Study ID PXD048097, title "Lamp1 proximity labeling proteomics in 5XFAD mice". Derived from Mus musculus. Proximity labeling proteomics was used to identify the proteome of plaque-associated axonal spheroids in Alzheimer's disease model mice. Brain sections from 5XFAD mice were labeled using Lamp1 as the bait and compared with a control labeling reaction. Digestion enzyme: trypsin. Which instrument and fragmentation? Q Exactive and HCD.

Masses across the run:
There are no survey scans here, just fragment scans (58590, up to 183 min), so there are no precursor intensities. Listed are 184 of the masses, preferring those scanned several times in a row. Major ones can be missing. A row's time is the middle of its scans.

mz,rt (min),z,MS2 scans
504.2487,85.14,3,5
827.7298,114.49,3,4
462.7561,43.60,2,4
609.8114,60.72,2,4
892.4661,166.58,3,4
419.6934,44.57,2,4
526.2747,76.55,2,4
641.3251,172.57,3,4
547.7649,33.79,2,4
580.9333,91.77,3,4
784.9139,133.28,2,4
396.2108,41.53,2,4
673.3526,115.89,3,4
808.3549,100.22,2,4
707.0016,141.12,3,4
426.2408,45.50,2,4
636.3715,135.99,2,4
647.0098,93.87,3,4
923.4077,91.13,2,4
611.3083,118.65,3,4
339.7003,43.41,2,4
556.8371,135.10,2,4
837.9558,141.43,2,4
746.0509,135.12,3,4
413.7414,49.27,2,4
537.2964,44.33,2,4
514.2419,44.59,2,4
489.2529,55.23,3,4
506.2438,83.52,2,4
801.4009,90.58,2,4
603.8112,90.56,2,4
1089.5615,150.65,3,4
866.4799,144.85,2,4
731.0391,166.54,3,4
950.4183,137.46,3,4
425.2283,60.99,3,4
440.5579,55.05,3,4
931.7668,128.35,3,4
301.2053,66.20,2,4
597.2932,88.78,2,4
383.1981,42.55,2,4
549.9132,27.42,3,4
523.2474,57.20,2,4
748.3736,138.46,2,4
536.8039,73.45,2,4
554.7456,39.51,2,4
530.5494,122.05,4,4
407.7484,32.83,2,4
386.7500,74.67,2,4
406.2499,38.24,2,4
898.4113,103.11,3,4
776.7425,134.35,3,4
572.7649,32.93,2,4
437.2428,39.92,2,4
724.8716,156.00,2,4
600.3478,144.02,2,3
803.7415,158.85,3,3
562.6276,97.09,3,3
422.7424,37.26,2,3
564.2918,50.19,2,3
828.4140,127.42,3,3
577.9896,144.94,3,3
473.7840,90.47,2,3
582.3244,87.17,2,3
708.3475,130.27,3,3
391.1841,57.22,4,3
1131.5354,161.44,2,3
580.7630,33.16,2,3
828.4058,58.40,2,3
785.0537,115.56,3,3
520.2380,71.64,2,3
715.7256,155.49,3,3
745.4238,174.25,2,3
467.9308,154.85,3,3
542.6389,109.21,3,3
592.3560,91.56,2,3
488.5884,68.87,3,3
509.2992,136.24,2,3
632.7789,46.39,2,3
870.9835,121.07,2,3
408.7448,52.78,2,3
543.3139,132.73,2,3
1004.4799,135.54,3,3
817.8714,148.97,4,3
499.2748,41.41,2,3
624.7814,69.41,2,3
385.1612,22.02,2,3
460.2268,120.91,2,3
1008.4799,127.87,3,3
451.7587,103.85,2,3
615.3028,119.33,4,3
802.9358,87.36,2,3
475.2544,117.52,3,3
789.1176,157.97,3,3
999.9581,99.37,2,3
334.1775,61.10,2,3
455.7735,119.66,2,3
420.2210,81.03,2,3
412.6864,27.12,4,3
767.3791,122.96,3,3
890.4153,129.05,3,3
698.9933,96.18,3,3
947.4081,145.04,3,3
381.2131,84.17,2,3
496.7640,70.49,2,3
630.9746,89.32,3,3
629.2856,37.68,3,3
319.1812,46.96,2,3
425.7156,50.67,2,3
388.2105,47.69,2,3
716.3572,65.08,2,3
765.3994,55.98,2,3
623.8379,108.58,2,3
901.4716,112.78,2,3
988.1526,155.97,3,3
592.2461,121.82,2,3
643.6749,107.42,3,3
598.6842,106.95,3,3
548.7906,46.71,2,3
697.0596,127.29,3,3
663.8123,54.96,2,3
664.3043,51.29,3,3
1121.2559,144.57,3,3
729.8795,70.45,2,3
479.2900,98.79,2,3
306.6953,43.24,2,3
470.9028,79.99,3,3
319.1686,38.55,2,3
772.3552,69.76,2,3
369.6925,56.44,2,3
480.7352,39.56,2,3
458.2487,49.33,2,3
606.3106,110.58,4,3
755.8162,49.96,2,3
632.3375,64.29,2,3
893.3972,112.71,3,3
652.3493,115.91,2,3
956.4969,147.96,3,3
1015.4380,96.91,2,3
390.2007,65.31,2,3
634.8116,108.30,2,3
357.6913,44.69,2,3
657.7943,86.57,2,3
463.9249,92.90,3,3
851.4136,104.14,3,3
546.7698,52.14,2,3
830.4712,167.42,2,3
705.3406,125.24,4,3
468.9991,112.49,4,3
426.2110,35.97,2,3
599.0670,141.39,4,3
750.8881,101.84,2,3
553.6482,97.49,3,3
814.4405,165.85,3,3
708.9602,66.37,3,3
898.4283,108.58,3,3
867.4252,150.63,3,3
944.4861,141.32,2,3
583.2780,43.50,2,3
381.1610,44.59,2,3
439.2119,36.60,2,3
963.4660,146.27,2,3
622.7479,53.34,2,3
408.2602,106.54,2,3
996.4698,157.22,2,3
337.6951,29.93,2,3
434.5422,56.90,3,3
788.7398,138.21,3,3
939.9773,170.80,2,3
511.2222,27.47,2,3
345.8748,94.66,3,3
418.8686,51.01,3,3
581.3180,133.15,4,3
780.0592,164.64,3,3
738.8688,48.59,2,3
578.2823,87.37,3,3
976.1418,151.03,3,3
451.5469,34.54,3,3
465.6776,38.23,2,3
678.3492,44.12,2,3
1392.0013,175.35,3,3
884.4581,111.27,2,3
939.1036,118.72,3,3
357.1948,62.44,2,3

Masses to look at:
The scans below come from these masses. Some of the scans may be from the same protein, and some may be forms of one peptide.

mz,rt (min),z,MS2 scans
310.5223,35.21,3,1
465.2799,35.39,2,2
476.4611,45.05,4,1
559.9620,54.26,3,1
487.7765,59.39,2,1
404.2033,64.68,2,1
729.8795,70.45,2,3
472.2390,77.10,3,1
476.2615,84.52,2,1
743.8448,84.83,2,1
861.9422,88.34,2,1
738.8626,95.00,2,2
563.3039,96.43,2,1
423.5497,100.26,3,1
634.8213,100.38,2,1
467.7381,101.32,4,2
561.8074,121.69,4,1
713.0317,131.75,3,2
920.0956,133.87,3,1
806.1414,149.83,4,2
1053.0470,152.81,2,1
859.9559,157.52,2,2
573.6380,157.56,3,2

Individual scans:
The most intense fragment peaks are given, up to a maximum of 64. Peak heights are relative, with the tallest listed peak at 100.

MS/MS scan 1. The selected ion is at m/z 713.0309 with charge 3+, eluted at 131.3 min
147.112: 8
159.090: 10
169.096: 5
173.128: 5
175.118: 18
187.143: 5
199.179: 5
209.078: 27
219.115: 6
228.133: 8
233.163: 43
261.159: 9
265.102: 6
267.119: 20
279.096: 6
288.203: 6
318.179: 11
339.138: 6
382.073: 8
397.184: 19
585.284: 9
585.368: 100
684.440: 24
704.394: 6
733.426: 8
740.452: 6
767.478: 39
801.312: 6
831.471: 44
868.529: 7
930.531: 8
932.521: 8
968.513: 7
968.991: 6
First choice: FIGAVNNM[+15.9949]DQTVM[+15.9949]VPSLLR 90%
Peaks accounted for:
y1	175.118
internal-GAV	228.133
a2	233.163
b2	261.159
y2	288.203
b3	318.179
y5	585.368
y6	684.440
y7-CH4SO	767.478
y7	831.471
y8	930.531

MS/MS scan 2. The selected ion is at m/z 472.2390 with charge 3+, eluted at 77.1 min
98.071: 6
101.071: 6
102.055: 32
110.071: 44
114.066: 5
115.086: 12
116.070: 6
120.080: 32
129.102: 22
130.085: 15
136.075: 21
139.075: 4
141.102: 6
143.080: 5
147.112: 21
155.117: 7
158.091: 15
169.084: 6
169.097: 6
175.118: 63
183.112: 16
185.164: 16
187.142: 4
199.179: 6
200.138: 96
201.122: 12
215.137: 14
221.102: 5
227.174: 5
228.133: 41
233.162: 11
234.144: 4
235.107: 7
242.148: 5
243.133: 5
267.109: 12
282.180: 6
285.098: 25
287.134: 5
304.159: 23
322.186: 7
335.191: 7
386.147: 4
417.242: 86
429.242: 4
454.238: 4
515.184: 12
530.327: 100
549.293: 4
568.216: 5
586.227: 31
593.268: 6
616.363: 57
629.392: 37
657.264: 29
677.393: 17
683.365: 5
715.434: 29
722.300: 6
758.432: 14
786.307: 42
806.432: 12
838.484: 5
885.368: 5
First choice: M[+15.9949]HTEAAEVLLER 95%
Peaks accounted for:
E immonium	102.055
H immonium	110.071
internal-AA-CO	115.086
internal-AA	143.080
y1-NH3	158.091
y1	175.118
internal-LL-CO	199.179
internal-LE-CO	215.137
b2-CH4SO	221.102
internal-LL	227.174
internal-LE	243.133
b2	285.098
y2-NH3	287.134
y2	304.159
b3	386.147
y3	417.242
b4	515.184
y4	530.327
b5-H2O	568.216
b5	586.227
y5	629.392
b6	657.264
b7-CH4SO	722.300
y6	758.432
b7	786.307
b8	885.368

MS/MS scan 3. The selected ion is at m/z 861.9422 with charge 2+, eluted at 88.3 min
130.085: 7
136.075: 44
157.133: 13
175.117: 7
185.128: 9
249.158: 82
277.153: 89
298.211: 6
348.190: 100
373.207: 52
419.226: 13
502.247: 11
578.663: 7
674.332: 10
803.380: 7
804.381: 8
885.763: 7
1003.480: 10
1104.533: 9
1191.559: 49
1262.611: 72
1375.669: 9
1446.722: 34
First choice: YIAIASTTVETAEPEK 99%
Peaks accounted for:
y1-NH3	130.085
Y immonium	136.075
internal-IA-CO	157.133
internal-IA	185.128
a2	249.158
b2	277.153
internal-IAI	298.211
b3	348.190
y3	373.207
y4	502.247
y6	674.332
y7	803.380
y9	1003.480
y10	1104.533
y11	1191.559
y12	1262.611
y13	1375.669
y14	1446.722

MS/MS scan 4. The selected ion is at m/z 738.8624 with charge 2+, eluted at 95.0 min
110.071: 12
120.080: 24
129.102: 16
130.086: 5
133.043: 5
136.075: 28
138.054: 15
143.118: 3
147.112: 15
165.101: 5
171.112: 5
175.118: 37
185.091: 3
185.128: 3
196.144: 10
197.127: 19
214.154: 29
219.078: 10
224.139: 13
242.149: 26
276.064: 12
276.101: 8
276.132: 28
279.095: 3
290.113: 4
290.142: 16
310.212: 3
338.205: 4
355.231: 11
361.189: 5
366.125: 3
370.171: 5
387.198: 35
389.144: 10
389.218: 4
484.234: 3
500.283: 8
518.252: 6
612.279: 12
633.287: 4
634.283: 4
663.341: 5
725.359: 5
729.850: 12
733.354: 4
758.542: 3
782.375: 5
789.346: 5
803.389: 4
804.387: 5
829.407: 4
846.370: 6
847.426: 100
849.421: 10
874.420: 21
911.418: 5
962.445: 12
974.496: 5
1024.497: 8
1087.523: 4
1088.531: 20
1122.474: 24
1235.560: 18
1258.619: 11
First choice: QLIC[+57.0215]DPSYIPDR 99%
Peaks accounted for:
C(cam) immonium	133.043
Y immonium	136.075
y1	175.118
internal-PS	185.091
a2	214.154
b2-H2O	224.139
b2	242.149
internal-C[+57.0215]D	276.064
y2	290.142
b3-NH3	338.205
b3	355.231
y3-NH3	370.171
y3	387.198
internal-IC[+57.0215]D	389.144
y4	500.283
b5-H2O	612.279
y5	663.341
prec-H2O(2+)	729.850
y6-NH3	733.354
y7-H2O	829.407
y7	847.426
y8	962.445
y9	1122.474
y10	1235.560

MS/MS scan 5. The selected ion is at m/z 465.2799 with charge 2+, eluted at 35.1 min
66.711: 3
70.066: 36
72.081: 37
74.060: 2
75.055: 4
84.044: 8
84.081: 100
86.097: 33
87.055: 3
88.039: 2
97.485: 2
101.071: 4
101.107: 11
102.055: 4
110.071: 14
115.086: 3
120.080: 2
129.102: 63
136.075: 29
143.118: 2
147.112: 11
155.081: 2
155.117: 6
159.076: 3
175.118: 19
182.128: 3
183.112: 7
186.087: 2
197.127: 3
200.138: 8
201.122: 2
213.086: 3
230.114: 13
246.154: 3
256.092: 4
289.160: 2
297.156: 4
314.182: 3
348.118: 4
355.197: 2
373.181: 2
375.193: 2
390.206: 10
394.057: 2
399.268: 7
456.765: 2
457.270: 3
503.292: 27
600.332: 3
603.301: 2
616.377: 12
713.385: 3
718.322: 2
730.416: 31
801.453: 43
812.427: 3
First choice: KANILTNR 99%
Peaks accounted for:
T immonium	74.060
K-NH3 immonium	84.081
L/I immonium	86.097
N immonium	87.055
a1	101.107
y1	175.118
b2-H2O	182.128
b2-NH3	183.112
b2	200.138
y2	289.160
b3-NH3	297.156
b3	314.182
y3-NH3	373.181
y3	390.206
prec-NH3(2+)	456.765
prec-NH3(2+) isotope	457.270
y4	503.292
y5	616.377
y6-NH3	713.385
y6	730.416
y7	801.453

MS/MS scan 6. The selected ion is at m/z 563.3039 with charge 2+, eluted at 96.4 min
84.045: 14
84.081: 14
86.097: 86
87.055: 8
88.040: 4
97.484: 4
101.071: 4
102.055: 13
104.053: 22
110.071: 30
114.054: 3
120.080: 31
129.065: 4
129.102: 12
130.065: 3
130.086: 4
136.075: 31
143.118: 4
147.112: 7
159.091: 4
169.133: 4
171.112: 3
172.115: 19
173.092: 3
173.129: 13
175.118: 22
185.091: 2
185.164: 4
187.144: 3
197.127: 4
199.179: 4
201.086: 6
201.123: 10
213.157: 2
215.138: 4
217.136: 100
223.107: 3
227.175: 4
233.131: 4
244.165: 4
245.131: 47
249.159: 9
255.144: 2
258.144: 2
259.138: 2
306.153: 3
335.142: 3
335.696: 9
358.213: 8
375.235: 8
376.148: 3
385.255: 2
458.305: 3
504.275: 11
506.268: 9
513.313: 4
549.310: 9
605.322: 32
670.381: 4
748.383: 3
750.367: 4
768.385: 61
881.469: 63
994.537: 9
First choice: MLLYTEVTR 99%
Peaks accounted for:
E-H2O immonium	84.045
L/I immonium	86.097
E immonium	102.055
M immonium	104.053
Y immonium	136.075
internal-VT-CO	173.129
y1	175.118
internal-LL-CO	199.179
internal-VT	201.123
a2	217.136
internal-LL	227.175
b2	245.131
y2-NH3	259.138
b3	358.213
y3	375.235
y4	504.275
y5	605.322
y6	768.385
y7	881.469

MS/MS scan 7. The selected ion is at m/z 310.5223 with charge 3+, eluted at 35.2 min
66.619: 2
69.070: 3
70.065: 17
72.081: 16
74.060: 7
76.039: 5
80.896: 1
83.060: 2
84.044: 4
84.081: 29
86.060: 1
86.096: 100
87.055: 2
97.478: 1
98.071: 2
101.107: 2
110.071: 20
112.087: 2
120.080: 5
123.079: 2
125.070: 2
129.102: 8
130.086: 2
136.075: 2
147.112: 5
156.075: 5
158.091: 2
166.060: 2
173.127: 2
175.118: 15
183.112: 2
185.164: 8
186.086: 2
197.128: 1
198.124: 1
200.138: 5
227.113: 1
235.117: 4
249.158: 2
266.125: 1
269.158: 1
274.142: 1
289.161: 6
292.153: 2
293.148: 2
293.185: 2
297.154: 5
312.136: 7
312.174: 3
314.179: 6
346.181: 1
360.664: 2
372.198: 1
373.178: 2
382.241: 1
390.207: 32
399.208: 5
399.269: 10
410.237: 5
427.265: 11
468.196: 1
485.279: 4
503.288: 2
Same neutral mass as scan 5, in a different charge state and at about the same time. The peaks in common include scan 5's b2, b3, y1, y2, y3 and y4.
First choice: KANILTNR 99%
Peaks accounted for:
T immonium	74.060
K-NH3 immonium	84.081
L/I immonium	86.096
N immonium	87.055
a1	101.107
R-NH3 immonium	112.087
y1-NH3	158.091
y1	175.118
b2-NH3	183.112
internal-AN	186.086
b2	200.138
y2	289.161
b3-NH3	297.154
b3	314.179
y3-H2O	372.198
y3-NH3	373.178
y3	390.207
a4	399.269
b4-NH3	410.237
b4	427.265
y4-H2O	485.279
y4	503.288

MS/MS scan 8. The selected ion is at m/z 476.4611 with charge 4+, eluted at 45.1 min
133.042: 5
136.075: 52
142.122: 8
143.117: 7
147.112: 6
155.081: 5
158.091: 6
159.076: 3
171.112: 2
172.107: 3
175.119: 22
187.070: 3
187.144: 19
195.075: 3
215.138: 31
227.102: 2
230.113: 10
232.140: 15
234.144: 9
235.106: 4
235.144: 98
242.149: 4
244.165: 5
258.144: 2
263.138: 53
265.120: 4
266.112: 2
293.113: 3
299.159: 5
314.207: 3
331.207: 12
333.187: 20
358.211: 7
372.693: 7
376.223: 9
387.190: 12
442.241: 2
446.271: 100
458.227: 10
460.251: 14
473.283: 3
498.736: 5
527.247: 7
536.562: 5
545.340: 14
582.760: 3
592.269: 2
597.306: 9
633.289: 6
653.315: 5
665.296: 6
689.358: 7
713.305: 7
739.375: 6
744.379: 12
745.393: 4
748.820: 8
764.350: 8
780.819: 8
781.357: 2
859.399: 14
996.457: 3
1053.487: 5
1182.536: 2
First choice: ITQAC[+57.0215]M[+15.9949]EGHDFHEGVR 99%
Peaks accounted for:
C(cam) immonium	133.042
y1-NH3	158.091
y1	175.119
a2	187.144
b2	215.138
y5(2+)	299.159
y3	331.207
y6(2+)	372.693
y4-H2O	442.241
y4	460.251
y8(2+)	498.736
y9(2+)	527.247
y10-H2O(2+)	582.760
y5	597.306
y6	744.379
y13-CH4SO(2+)	748.820
y13(2+)	780.819
y7	859.399
y8	996.457
y9	1053.487
y10	1182.536

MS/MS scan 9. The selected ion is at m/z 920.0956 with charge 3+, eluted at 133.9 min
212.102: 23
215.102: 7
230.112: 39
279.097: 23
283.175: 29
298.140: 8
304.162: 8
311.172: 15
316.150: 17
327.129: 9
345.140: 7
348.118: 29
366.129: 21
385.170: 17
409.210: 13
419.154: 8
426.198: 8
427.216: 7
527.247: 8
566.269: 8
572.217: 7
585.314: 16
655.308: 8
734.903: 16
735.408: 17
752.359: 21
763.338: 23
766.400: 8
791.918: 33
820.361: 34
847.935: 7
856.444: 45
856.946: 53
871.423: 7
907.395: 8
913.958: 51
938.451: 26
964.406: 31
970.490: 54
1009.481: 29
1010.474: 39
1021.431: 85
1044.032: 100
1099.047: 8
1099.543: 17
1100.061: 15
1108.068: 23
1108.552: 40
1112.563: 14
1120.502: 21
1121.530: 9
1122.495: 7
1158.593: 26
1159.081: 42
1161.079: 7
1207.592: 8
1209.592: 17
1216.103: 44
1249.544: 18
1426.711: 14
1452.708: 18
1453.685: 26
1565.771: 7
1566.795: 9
First choice: DVPLSEPEIDEVSVEVGGSGGC[+57.0215]LEER 90%
Peaks accounted for:
b2	215.102
y2	304.162
y6	763.338
y7	820.361
y8	907.395
y9	964.406
y10	1021.431
y11	1120.502
y12	1249.544

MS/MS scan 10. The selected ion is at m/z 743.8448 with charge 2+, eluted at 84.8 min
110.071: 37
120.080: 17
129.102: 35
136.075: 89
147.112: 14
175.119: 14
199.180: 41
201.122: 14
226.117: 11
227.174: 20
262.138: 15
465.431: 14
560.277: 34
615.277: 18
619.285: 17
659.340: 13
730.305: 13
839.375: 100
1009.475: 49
First choice: LSEM[+15.9949]GLGYEDIDK selected as M+1 99%
Peaks accounted for:
y1-H2O	129.102
Y immonium	136.075
y1	147.112
b2	201.122
y2	262.138
y5	619.285
y7	839.375
y9	1009.475

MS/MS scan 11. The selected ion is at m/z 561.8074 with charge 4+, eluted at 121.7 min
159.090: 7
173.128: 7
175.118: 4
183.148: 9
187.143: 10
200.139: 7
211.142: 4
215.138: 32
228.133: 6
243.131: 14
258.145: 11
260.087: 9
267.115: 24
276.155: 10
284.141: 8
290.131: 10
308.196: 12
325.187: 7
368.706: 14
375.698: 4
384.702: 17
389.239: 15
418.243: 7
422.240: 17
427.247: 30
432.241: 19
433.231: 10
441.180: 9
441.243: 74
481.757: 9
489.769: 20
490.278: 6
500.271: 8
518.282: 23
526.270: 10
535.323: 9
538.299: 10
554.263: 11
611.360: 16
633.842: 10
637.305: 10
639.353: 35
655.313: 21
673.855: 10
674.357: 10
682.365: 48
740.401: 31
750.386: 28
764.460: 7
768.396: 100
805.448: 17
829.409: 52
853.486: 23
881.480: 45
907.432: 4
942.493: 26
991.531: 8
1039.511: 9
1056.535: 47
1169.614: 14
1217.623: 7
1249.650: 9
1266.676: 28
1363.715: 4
First choice: FLMANGQLVKM[+15.9949]LLYTEVTR selected as M+1 25%; alternatively FLM[+15.9949]ANGQLVKMLLYTEVTR selected as M+1 15%
Localization is not certain.
Peaks accounted for under the best match:
y1	175.118
y6-H2O(2+)	375.698
y6(2+)	384.702
y7-H2O(2+)	432.241
y7(2+)	441.243
y6-H2O	750.386
y6	768.396
y13(2+)	805.448
y7	881.480
b11	1249.650

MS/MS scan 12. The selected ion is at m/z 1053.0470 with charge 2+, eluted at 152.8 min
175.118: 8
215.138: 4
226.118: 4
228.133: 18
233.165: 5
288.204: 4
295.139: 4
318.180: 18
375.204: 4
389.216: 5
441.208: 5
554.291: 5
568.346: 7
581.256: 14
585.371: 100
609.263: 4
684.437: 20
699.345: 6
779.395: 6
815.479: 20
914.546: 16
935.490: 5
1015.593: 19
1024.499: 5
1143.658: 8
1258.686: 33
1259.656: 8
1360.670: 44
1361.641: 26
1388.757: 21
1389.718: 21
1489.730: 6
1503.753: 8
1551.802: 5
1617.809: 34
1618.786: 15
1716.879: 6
Compared with scan 1, the neutral mass is about 31.99 Da lighter. Recurring here: scan 1's b3, y1, y2, y5 and y6.
First choice: FIGAVNNMDQTVMVPSLLR 99%
Peaks accounted for:
y1	175.118
internal-GAV	228.133
a2	233.165
y2	288.204
b3	318.180
b4	389.216
y5-NH3	568.346
y5	585.371
y6	684.437
b7-NH3	699.345
y7	815.479
y8	914.546
y9	1015.593
y10	1143.658
y11	1258.686
y12	1389.718
y13	1503.753
y14	1617.809
y15	1716.879

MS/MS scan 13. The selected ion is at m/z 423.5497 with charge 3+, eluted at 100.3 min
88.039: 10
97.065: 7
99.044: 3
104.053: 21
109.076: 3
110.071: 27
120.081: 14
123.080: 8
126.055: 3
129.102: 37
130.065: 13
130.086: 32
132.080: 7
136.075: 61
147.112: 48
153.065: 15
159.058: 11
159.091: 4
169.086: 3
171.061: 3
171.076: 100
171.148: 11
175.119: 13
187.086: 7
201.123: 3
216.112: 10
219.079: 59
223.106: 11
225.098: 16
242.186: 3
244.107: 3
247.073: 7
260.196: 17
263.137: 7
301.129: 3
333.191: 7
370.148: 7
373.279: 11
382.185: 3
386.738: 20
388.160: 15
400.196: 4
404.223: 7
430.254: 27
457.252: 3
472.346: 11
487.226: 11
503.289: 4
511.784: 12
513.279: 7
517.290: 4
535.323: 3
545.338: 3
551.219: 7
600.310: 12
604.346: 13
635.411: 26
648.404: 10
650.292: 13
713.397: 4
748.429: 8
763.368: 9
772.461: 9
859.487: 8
First choice: DMYSHYVLLK 99%
Peaks accounted for:
a1	88.039
M immonium	104.053
H immonium	110.071
y1-H2O	129.102
y1-NH3	130.086
Y immonium	136.075
y1	147.112
a2	219.079
internal-SH	225.098
y2-H2O	242.186
b2	247.073
y2	260.196
internal-YV	263.137
internal-HY	301.129
internal-YSH-H2O	370.148
y3	373.279
y6(2+)	386.738
internal-YSH	388.160
internal-HYV	400.196
y7(2+)	430.254
y4	472.346
internal-SHYV	487.226
y8(2+)	511.784
internal-HYVL	513.279
internal-YSHY	551.219
y5	635.411
y6	772.461

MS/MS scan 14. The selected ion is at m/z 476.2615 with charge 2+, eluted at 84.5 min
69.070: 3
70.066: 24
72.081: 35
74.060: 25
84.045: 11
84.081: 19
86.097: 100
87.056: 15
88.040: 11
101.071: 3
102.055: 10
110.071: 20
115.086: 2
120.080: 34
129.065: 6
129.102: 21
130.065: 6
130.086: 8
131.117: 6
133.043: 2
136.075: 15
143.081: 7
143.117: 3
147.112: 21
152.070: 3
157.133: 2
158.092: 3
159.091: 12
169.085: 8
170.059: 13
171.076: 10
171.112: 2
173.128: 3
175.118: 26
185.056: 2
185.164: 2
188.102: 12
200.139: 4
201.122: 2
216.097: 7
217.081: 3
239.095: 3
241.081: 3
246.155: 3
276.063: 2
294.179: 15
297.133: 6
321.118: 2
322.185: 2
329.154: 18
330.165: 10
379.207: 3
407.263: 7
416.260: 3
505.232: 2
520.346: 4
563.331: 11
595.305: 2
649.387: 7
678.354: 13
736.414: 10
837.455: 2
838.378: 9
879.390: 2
First choice: NTSELLFK 99%
Peaks accounted for:
T immonium	74.060
E-H2O immonium	84.045
K-NH3 immonium	84.081
L/I immonium	86.097
a1	87.056
E immonium	102.055
F immonium	120.080
y1-H2O	129.102
y1-NH3	130.086
y1	147.112
a2	188.102
b2	216.097
y2	294.179
internal-SEL	330.165
y3	407.263
y4	520.346
y5	649.387
y6	736.414

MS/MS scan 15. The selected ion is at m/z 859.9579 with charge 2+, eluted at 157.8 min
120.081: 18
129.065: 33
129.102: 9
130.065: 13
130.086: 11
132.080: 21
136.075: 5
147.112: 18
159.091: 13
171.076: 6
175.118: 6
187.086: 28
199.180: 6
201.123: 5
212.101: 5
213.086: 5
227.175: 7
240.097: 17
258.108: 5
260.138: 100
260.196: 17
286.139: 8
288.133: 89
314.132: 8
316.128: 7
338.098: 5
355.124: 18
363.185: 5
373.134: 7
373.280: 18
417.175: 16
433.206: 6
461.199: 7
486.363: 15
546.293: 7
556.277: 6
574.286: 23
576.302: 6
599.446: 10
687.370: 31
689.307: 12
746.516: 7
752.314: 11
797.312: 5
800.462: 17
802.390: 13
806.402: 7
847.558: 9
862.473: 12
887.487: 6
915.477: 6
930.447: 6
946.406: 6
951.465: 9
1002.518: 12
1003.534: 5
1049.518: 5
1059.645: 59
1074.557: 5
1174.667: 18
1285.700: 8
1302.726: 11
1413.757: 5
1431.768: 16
First choice: TWEQDPDTFLIIIK 99%
Peaks accounted for:
F immonium	120.081
y1-H2O	129.102
y1-NH3	130.086
y1	147.112
W immonium	159.091
internal-LI-CO	199.180
internal-DP	213.086
internal-LI	227.175
internal-EQ-H2O	240.097
internal-EQ	258.108
a2	260.138
y2	260.196
b2	288.133
internal-PDT	314.132
internal-WE	316.128
internal-EQD-H2O	355.124
internal-EQD	373.134
y3	373.280
b3	417.175
internal-PDTF	461.199
y4	486.363
internal-PDTFL	574.286
y5	599.446
internal-PDTFLI	687.370
y6	746.516
y7	847.558
y9	1059.645
y10	1174.667
y11-NH3	1285.700
y11	1302.726
y12-H2O	1413.757
y12	1431.768

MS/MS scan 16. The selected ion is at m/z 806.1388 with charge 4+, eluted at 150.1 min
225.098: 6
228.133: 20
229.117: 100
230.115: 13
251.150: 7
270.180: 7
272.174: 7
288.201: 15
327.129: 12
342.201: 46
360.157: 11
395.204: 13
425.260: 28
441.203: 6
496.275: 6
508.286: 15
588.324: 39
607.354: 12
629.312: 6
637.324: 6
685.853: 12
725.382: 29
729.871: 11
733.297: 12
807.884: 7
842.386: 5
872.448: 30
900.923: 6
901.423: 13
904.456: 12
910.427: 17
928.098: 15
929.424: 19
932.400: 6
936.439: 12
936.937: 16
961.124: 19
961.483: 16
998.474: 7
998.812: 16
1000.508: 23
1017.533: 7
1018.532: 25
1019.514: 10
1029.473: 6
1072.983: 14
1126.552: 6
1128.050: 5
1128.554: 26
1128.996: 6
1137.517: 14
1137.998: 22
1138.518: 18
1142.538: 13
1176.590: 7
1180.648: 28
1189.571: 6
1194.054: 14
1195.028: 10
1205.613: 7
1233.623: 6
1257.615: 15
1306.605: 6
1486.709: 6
First choice: DILVGLSHLESADAGEEDLEQQFHYHLR 90%
Peaks accounted for:
internal-SH	225.098
b2	229.117
internal-HL	251.150
internal-LVG	270.180
y2	288.201
b3	342.201
internal-GLSH	395.204
y3	425.260
y4	588.324
y9(2+)	629.312
y10(2+)	685.853
y5	725.382
y12(2+)	807.884
y6	872.448
y14(2+)	900.923
y14(2+) isotope	901.423
y15(2+)	936.439
y15(2+) isotope	936.937
y26(3+)	998.474
y26(3+) isotope	998.812
y7	1000.508
y17(2+)	1029.473
y18(2+)	1072.983
y8	1128.554
y19-NH3(2+)	1128.996
y19(2+)	1137.517
y20(2+)	1194.054
y9	1257.615

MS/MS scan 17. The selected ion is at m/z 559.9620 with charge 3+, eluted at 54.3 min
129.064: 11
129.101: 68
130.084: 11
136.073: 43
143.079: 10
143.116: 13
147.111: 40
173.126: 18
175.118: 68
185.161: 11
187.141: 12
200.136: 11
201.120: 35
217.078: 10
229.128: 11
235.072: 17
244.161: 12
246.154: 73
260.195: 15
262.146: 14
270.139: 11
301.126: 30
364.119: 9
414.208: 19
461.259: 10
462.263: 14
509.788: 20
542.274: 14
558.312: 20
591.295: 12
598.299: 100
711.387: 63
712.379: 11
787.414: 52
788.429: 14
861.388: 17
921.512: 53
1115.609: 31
First choice: M[+15.9949]SEAKPPPLLGQHTR 99%
Peaks accounted for:
y1	175.118
b2	235.072
b3	364.119
y8(2+)	461.259
y9(2+)	509.788
y10(2+)	558.312
y5	598.299
y6	711.387
y8	921.512
y10	1115.609

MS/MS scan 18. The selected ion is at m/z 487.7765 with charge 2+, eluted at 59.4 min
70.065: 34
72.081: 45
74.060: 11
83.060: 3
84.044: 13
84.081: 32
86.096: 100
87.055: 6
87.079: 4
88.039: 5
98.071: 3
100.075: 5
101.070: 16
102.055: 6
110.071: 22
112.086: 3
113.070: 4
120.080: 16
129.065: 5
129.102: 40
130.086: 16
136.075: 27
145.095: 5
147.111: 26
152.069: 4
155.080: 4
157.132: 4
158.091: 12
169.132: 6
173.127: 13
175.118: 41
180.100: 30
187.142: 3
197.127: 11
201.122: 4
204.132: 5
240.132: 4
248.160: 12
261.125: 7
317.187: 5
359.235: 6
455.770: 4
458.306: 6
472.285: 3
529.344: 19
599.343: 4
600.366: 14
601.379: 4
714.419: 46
First choice: LM[+15.9949]NAAVALR 99%
Peaks accounted for:
V immonium	72.081
L/I immonium	86.096
N immonium	87.055
R-NH3 immonium	112.086
y1-NH3	158.091
y1	175.118
b2-CH4SO	197.127
b2	261.125
y3	359.235
prec-CH4SO(2+)	455.770
y4	458.306
y5	529.344
y7	714.419

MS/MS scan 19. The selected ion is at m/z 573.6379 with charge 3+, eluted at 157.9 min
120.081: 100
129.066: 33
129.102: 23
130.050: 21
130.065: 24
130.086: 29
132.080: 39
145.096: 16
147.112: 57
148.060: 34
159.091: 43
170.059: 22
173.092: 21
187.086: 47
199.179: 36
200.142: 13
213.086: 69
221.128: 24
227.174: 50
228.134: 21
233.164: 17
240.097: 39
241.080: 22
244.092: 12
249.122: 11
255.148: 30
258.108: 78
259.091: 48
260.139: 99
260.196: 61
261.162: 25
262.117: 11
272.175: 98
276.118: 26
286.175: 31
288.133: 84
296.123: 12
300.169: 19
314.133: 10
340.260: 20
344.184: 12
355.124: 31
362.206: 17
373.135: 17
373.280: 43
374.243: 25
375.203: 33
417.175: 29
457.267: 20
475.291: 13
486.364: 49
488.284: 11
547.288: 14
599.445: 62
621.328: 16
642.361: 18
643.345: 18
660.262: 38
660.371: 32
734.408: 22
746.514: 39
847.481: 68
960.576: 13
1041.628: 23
Same neutral mass as scan 15, in a different charge state and at about the same time. Recurring here: that scan's b2, b3, y1, y2, y3, y4, y5 and y6.
First choice: TWEQDPDTFLIIIK 99%
Peaks accounted for:
F immonium	120.081
y1-H2O	129.102
y1-NH3	130.086
y1	147.112
W immonium	159.091
a2	260.139
y2	260.196
b2	288.133
internal-PDT-H2O	296.123
internal-PDT	314.133
internal-LII	340.260
internal-EQD-H2O	355.124
internal-TFL	362.206
internal-EQD	373.135
y3	373.280
internal-FLI	374.243
b3	417.175
internal-TFLI	475.291
y4	486.364
y5	599.445
b5	660.262
y6	746.514
y9-H2O	1041.628

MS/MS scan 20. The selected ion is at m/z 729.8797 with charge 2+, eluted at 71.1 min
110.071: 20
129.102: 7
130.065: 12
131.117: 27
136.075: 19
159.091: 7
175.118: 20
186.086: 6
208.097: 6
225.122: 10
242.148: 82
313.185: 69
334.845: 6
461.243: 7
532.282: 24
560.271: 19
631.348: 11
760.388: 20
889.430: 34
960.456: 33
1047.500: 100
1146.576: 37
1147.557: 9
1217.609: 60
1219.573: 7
First choice: LQAVSAEEVAQTGR 99%
Peaks accounted for:
y1	175.118
b2-NH3	225.122
b2	242.148
b3	313.185
y4	461.243
y5	532.282
y6	631.348
y7	760.388
y8	889.430
y10	1047.500
y11	1146.576
y12	1217.609

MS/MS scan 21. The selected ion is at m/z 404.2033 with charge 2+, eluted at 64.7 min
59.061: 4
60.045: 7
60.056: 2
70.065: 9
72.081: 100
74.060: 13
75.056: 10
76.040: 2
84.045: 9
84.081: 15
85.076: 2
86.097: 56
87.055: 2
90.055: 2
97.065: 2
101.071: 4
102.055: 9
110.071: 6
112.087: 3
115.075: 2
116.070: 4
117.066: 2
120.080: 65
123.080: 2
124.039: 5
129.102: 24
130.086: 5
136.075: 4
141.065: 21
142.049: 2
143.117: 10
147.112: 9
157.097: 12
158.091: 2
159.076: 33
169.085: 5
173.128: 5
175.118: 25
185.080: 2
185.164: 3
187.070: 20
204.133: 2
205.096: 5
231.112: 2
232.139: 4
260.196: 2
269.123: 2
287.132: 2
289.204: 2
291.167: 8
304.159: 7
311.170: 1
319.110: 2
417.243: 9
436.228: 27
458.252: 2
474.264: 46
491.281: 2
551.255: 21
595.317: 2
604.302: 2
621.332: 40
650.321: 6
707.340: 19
First choice: GEFGLER 99%
Peaks accounted for:
E-H2O immonium	84.045
L/I immonium	86.097
E immonium	102.055
R-NH3 immonium	112.087
F immonium	120.080
y1-NH3	158.091
a2	159.076
y1	175.118
b2	187.070
internal-FG	205.096
y2-NH3	287.132
y2	304.159
y5(2+)	311.170
y3	417.243
y4	474.264
y5-NH3	604.302
y5	621.332

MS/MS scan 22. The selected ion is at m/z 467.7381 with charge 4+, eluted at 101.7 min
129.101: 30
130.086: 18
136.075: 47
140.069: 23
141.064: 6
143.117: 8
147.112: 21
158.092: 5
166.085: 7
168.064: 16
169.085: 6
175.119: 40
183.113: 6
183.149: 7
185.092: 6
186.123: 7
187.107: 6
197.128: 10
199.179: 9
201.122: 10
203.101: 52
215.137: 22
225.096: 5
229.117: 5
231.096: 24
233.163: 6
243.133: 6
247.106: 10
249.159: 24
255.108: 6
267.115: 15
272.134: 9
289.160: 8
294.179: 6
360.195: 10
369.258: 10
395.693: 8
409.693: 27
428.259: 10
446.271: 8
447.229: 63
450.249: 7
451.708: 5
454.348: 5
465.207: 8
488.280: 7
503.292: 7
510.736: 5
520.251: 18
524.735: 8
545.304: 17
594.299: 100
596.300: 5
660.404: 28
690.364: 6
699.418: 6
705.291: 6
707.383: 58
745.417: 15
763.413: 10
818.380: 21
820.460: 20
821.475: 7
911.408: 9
First choice: TELEDHSVHLLFSANR 99%
Peaks accounted for:
y1-NH3	158.092
y1	175.119
internal-SV	187.107
a2	203.101
internal-EL-CO	215.137
internal-HS	225.096
b2	231.096
internal-EL	243.133
y2-NH3	272.134
y2	289.160
y3	360.195
y4	447.229
b9(2+)	524.735
y5	594.299
y6	707.383
y7	820.460
b8	911.408

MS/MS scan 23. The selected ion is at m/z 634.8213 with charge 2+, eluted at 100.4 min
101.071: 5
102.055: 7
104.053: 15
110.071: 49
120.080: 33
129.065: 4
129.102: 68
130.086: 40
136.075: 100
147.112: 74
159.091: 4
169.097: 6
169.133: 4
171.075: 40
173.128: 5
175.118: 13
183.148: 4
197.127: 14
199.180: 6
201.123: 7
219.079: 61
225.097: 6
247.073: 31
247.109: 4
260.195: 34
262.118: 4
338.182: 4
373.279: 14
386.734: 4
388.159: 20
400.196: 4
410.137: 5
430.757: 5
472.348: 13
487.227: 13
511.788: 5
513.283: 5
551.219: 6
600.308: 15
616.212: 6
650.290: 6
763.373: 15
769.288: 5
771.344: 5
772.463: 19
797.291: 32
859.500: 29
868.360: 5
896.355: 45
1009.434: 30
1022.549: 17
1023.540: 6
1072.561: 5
Same neutral mass as scan 13, in a different charge state and at about the same time. The peaks in common include that scan's b2, y1, y2, y3, y4, y6, y6(2+) and y8(2+).
First choice: DMYSHYVLLK 99%
Peaks accounted for:
M immonium	104.053
H immonium	110.071
y1-H2O	129.102
y1-NH3	130.086
Y immonium	136.075
y1	147.112
a2	219.079
internal-SH	225.097
b2	247.073
y2	260.195
y3	373.279
y6(2+)	386.734
internal-YSH	388.159
internal-HYV	400.196
b3	410.137
y4	472.348
internal-SHYV	487.227
y8(2+)	511.788
internal-YSHY	551.219
b5-H2O	616.212
a6	769.288
y6	772.463
b6	797.291
y7	859.500
a7	868.360
b7	896.355
b8	1009.434
y8	1022.549

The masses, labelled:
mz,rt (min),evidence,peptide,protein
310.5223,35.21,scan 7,KANILTNR,Mid1ip1
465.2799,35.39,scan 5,KANILTNR,Mid1ip1
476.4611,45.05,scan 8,ITQAC[+57.0215]M[+15.9949]EGHDFHEGVR,Hibch
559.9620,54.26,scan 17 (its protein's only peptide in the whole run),M[+15.9949]SEAKPPPLLGQHTR,Sugct (rests on one peptide)
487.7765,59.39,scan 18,LM[+15.9949]NAAVALR,Tha1
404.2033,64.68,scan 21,GEFGLER,Dtymk
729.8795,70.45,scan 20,LQAVSAEEVAQTGR,Tha1
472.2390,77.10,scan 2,M[+15.9949]HTEAAEVLLER,Hibch
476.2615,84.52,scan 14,NTSELLFK,Oxnad1
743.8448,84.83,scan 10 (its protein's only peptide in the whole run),LSEM[+15.9949]GLGYEDIDK selected as M+1,Sugct (rests on one peptide)
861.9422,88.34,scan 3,YIAIASTTVETAEPEK,Gdi1
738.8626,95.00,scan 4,QLIC[+57.0215]DPSYIPDR,Gdi1
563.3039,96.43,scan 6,MLLYTEVTR,Gdi1
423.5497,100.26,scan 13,DMYSHYVLLK,Mid1ip1
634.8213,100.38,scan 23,DMYSHYVLLK,Mid1ip1
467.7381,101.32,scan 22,TELEDHSVHLLFSANR,Dtymk
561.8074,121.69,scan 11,FLMANGQLVKM[+15.9949]LLYTEVTR selected as M+1 (only a guess),"Gdi1, if the peptide is right"
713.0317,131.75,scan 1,FIGAVNNM[+15.9949]DQTVM[+15.9949]VPSLLR,Mid1ip1
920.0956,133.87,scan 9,DVPLSEPEIDEVSVEVGGSGGC[+57.0215]LEER,Mid1ip1
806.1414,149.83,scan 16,DILVGLSHLESADAGEEDLEQQFHYHLR,Mid1ip1
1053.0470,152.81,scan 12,FIGAVNNMDQTVMVPSLLR,Mid1ip1
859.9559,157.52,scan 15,TWEQDPDTFLIIIK,Hibch
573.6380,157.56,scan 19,TWEQDPDTFLIIIK,Hibch

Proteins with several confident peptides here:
- Scans 1, 5, 7, 9, 12, 13, 16 and 23: 5 peptides of Mid1-interacting protein 1 (Mid1ip1, Q9CQ20). These scans cover residues 21-65, 85-94, 124-151 and 163-170 of its 182 residues.
- Scans 2, 8, 15 and 19: 3 peptides of 3-hydroxyisobutyryl-CoA hydrolase, mitochondrial (Hibch, Q8QZS1). These scans cover residues 30-41, 73-86 and 331-346 of its 385 residues.
- Scans 3, 4 and 6: 3 peptides of Rab GDP dissociation inhibitor alpha (Gdi1, P50396). These scans cover residues 90-98, 279-290 and 349-364 of its 447 residues. Scan 11 may belong here too.
- Scans 10 and 17: 2 peptides of Succinyl-CoA:glutarate CoA-transferase (Sugct, Q7TNE1). These scans cover residues 136-148 and 393-407 of its 436 residues.
- Scans 18 and 20: 2 peptides of L-threonine aldolase (Tha1, Q6XPS7). These scans cover residues 215-223 and 344-357 of its 400 residues.
- Scans 21 and 22: 2 peptides of Thymidylate kinase (Dtymk, P97930). These scans cover residues 61-76 and 144-150 of its 212 residues.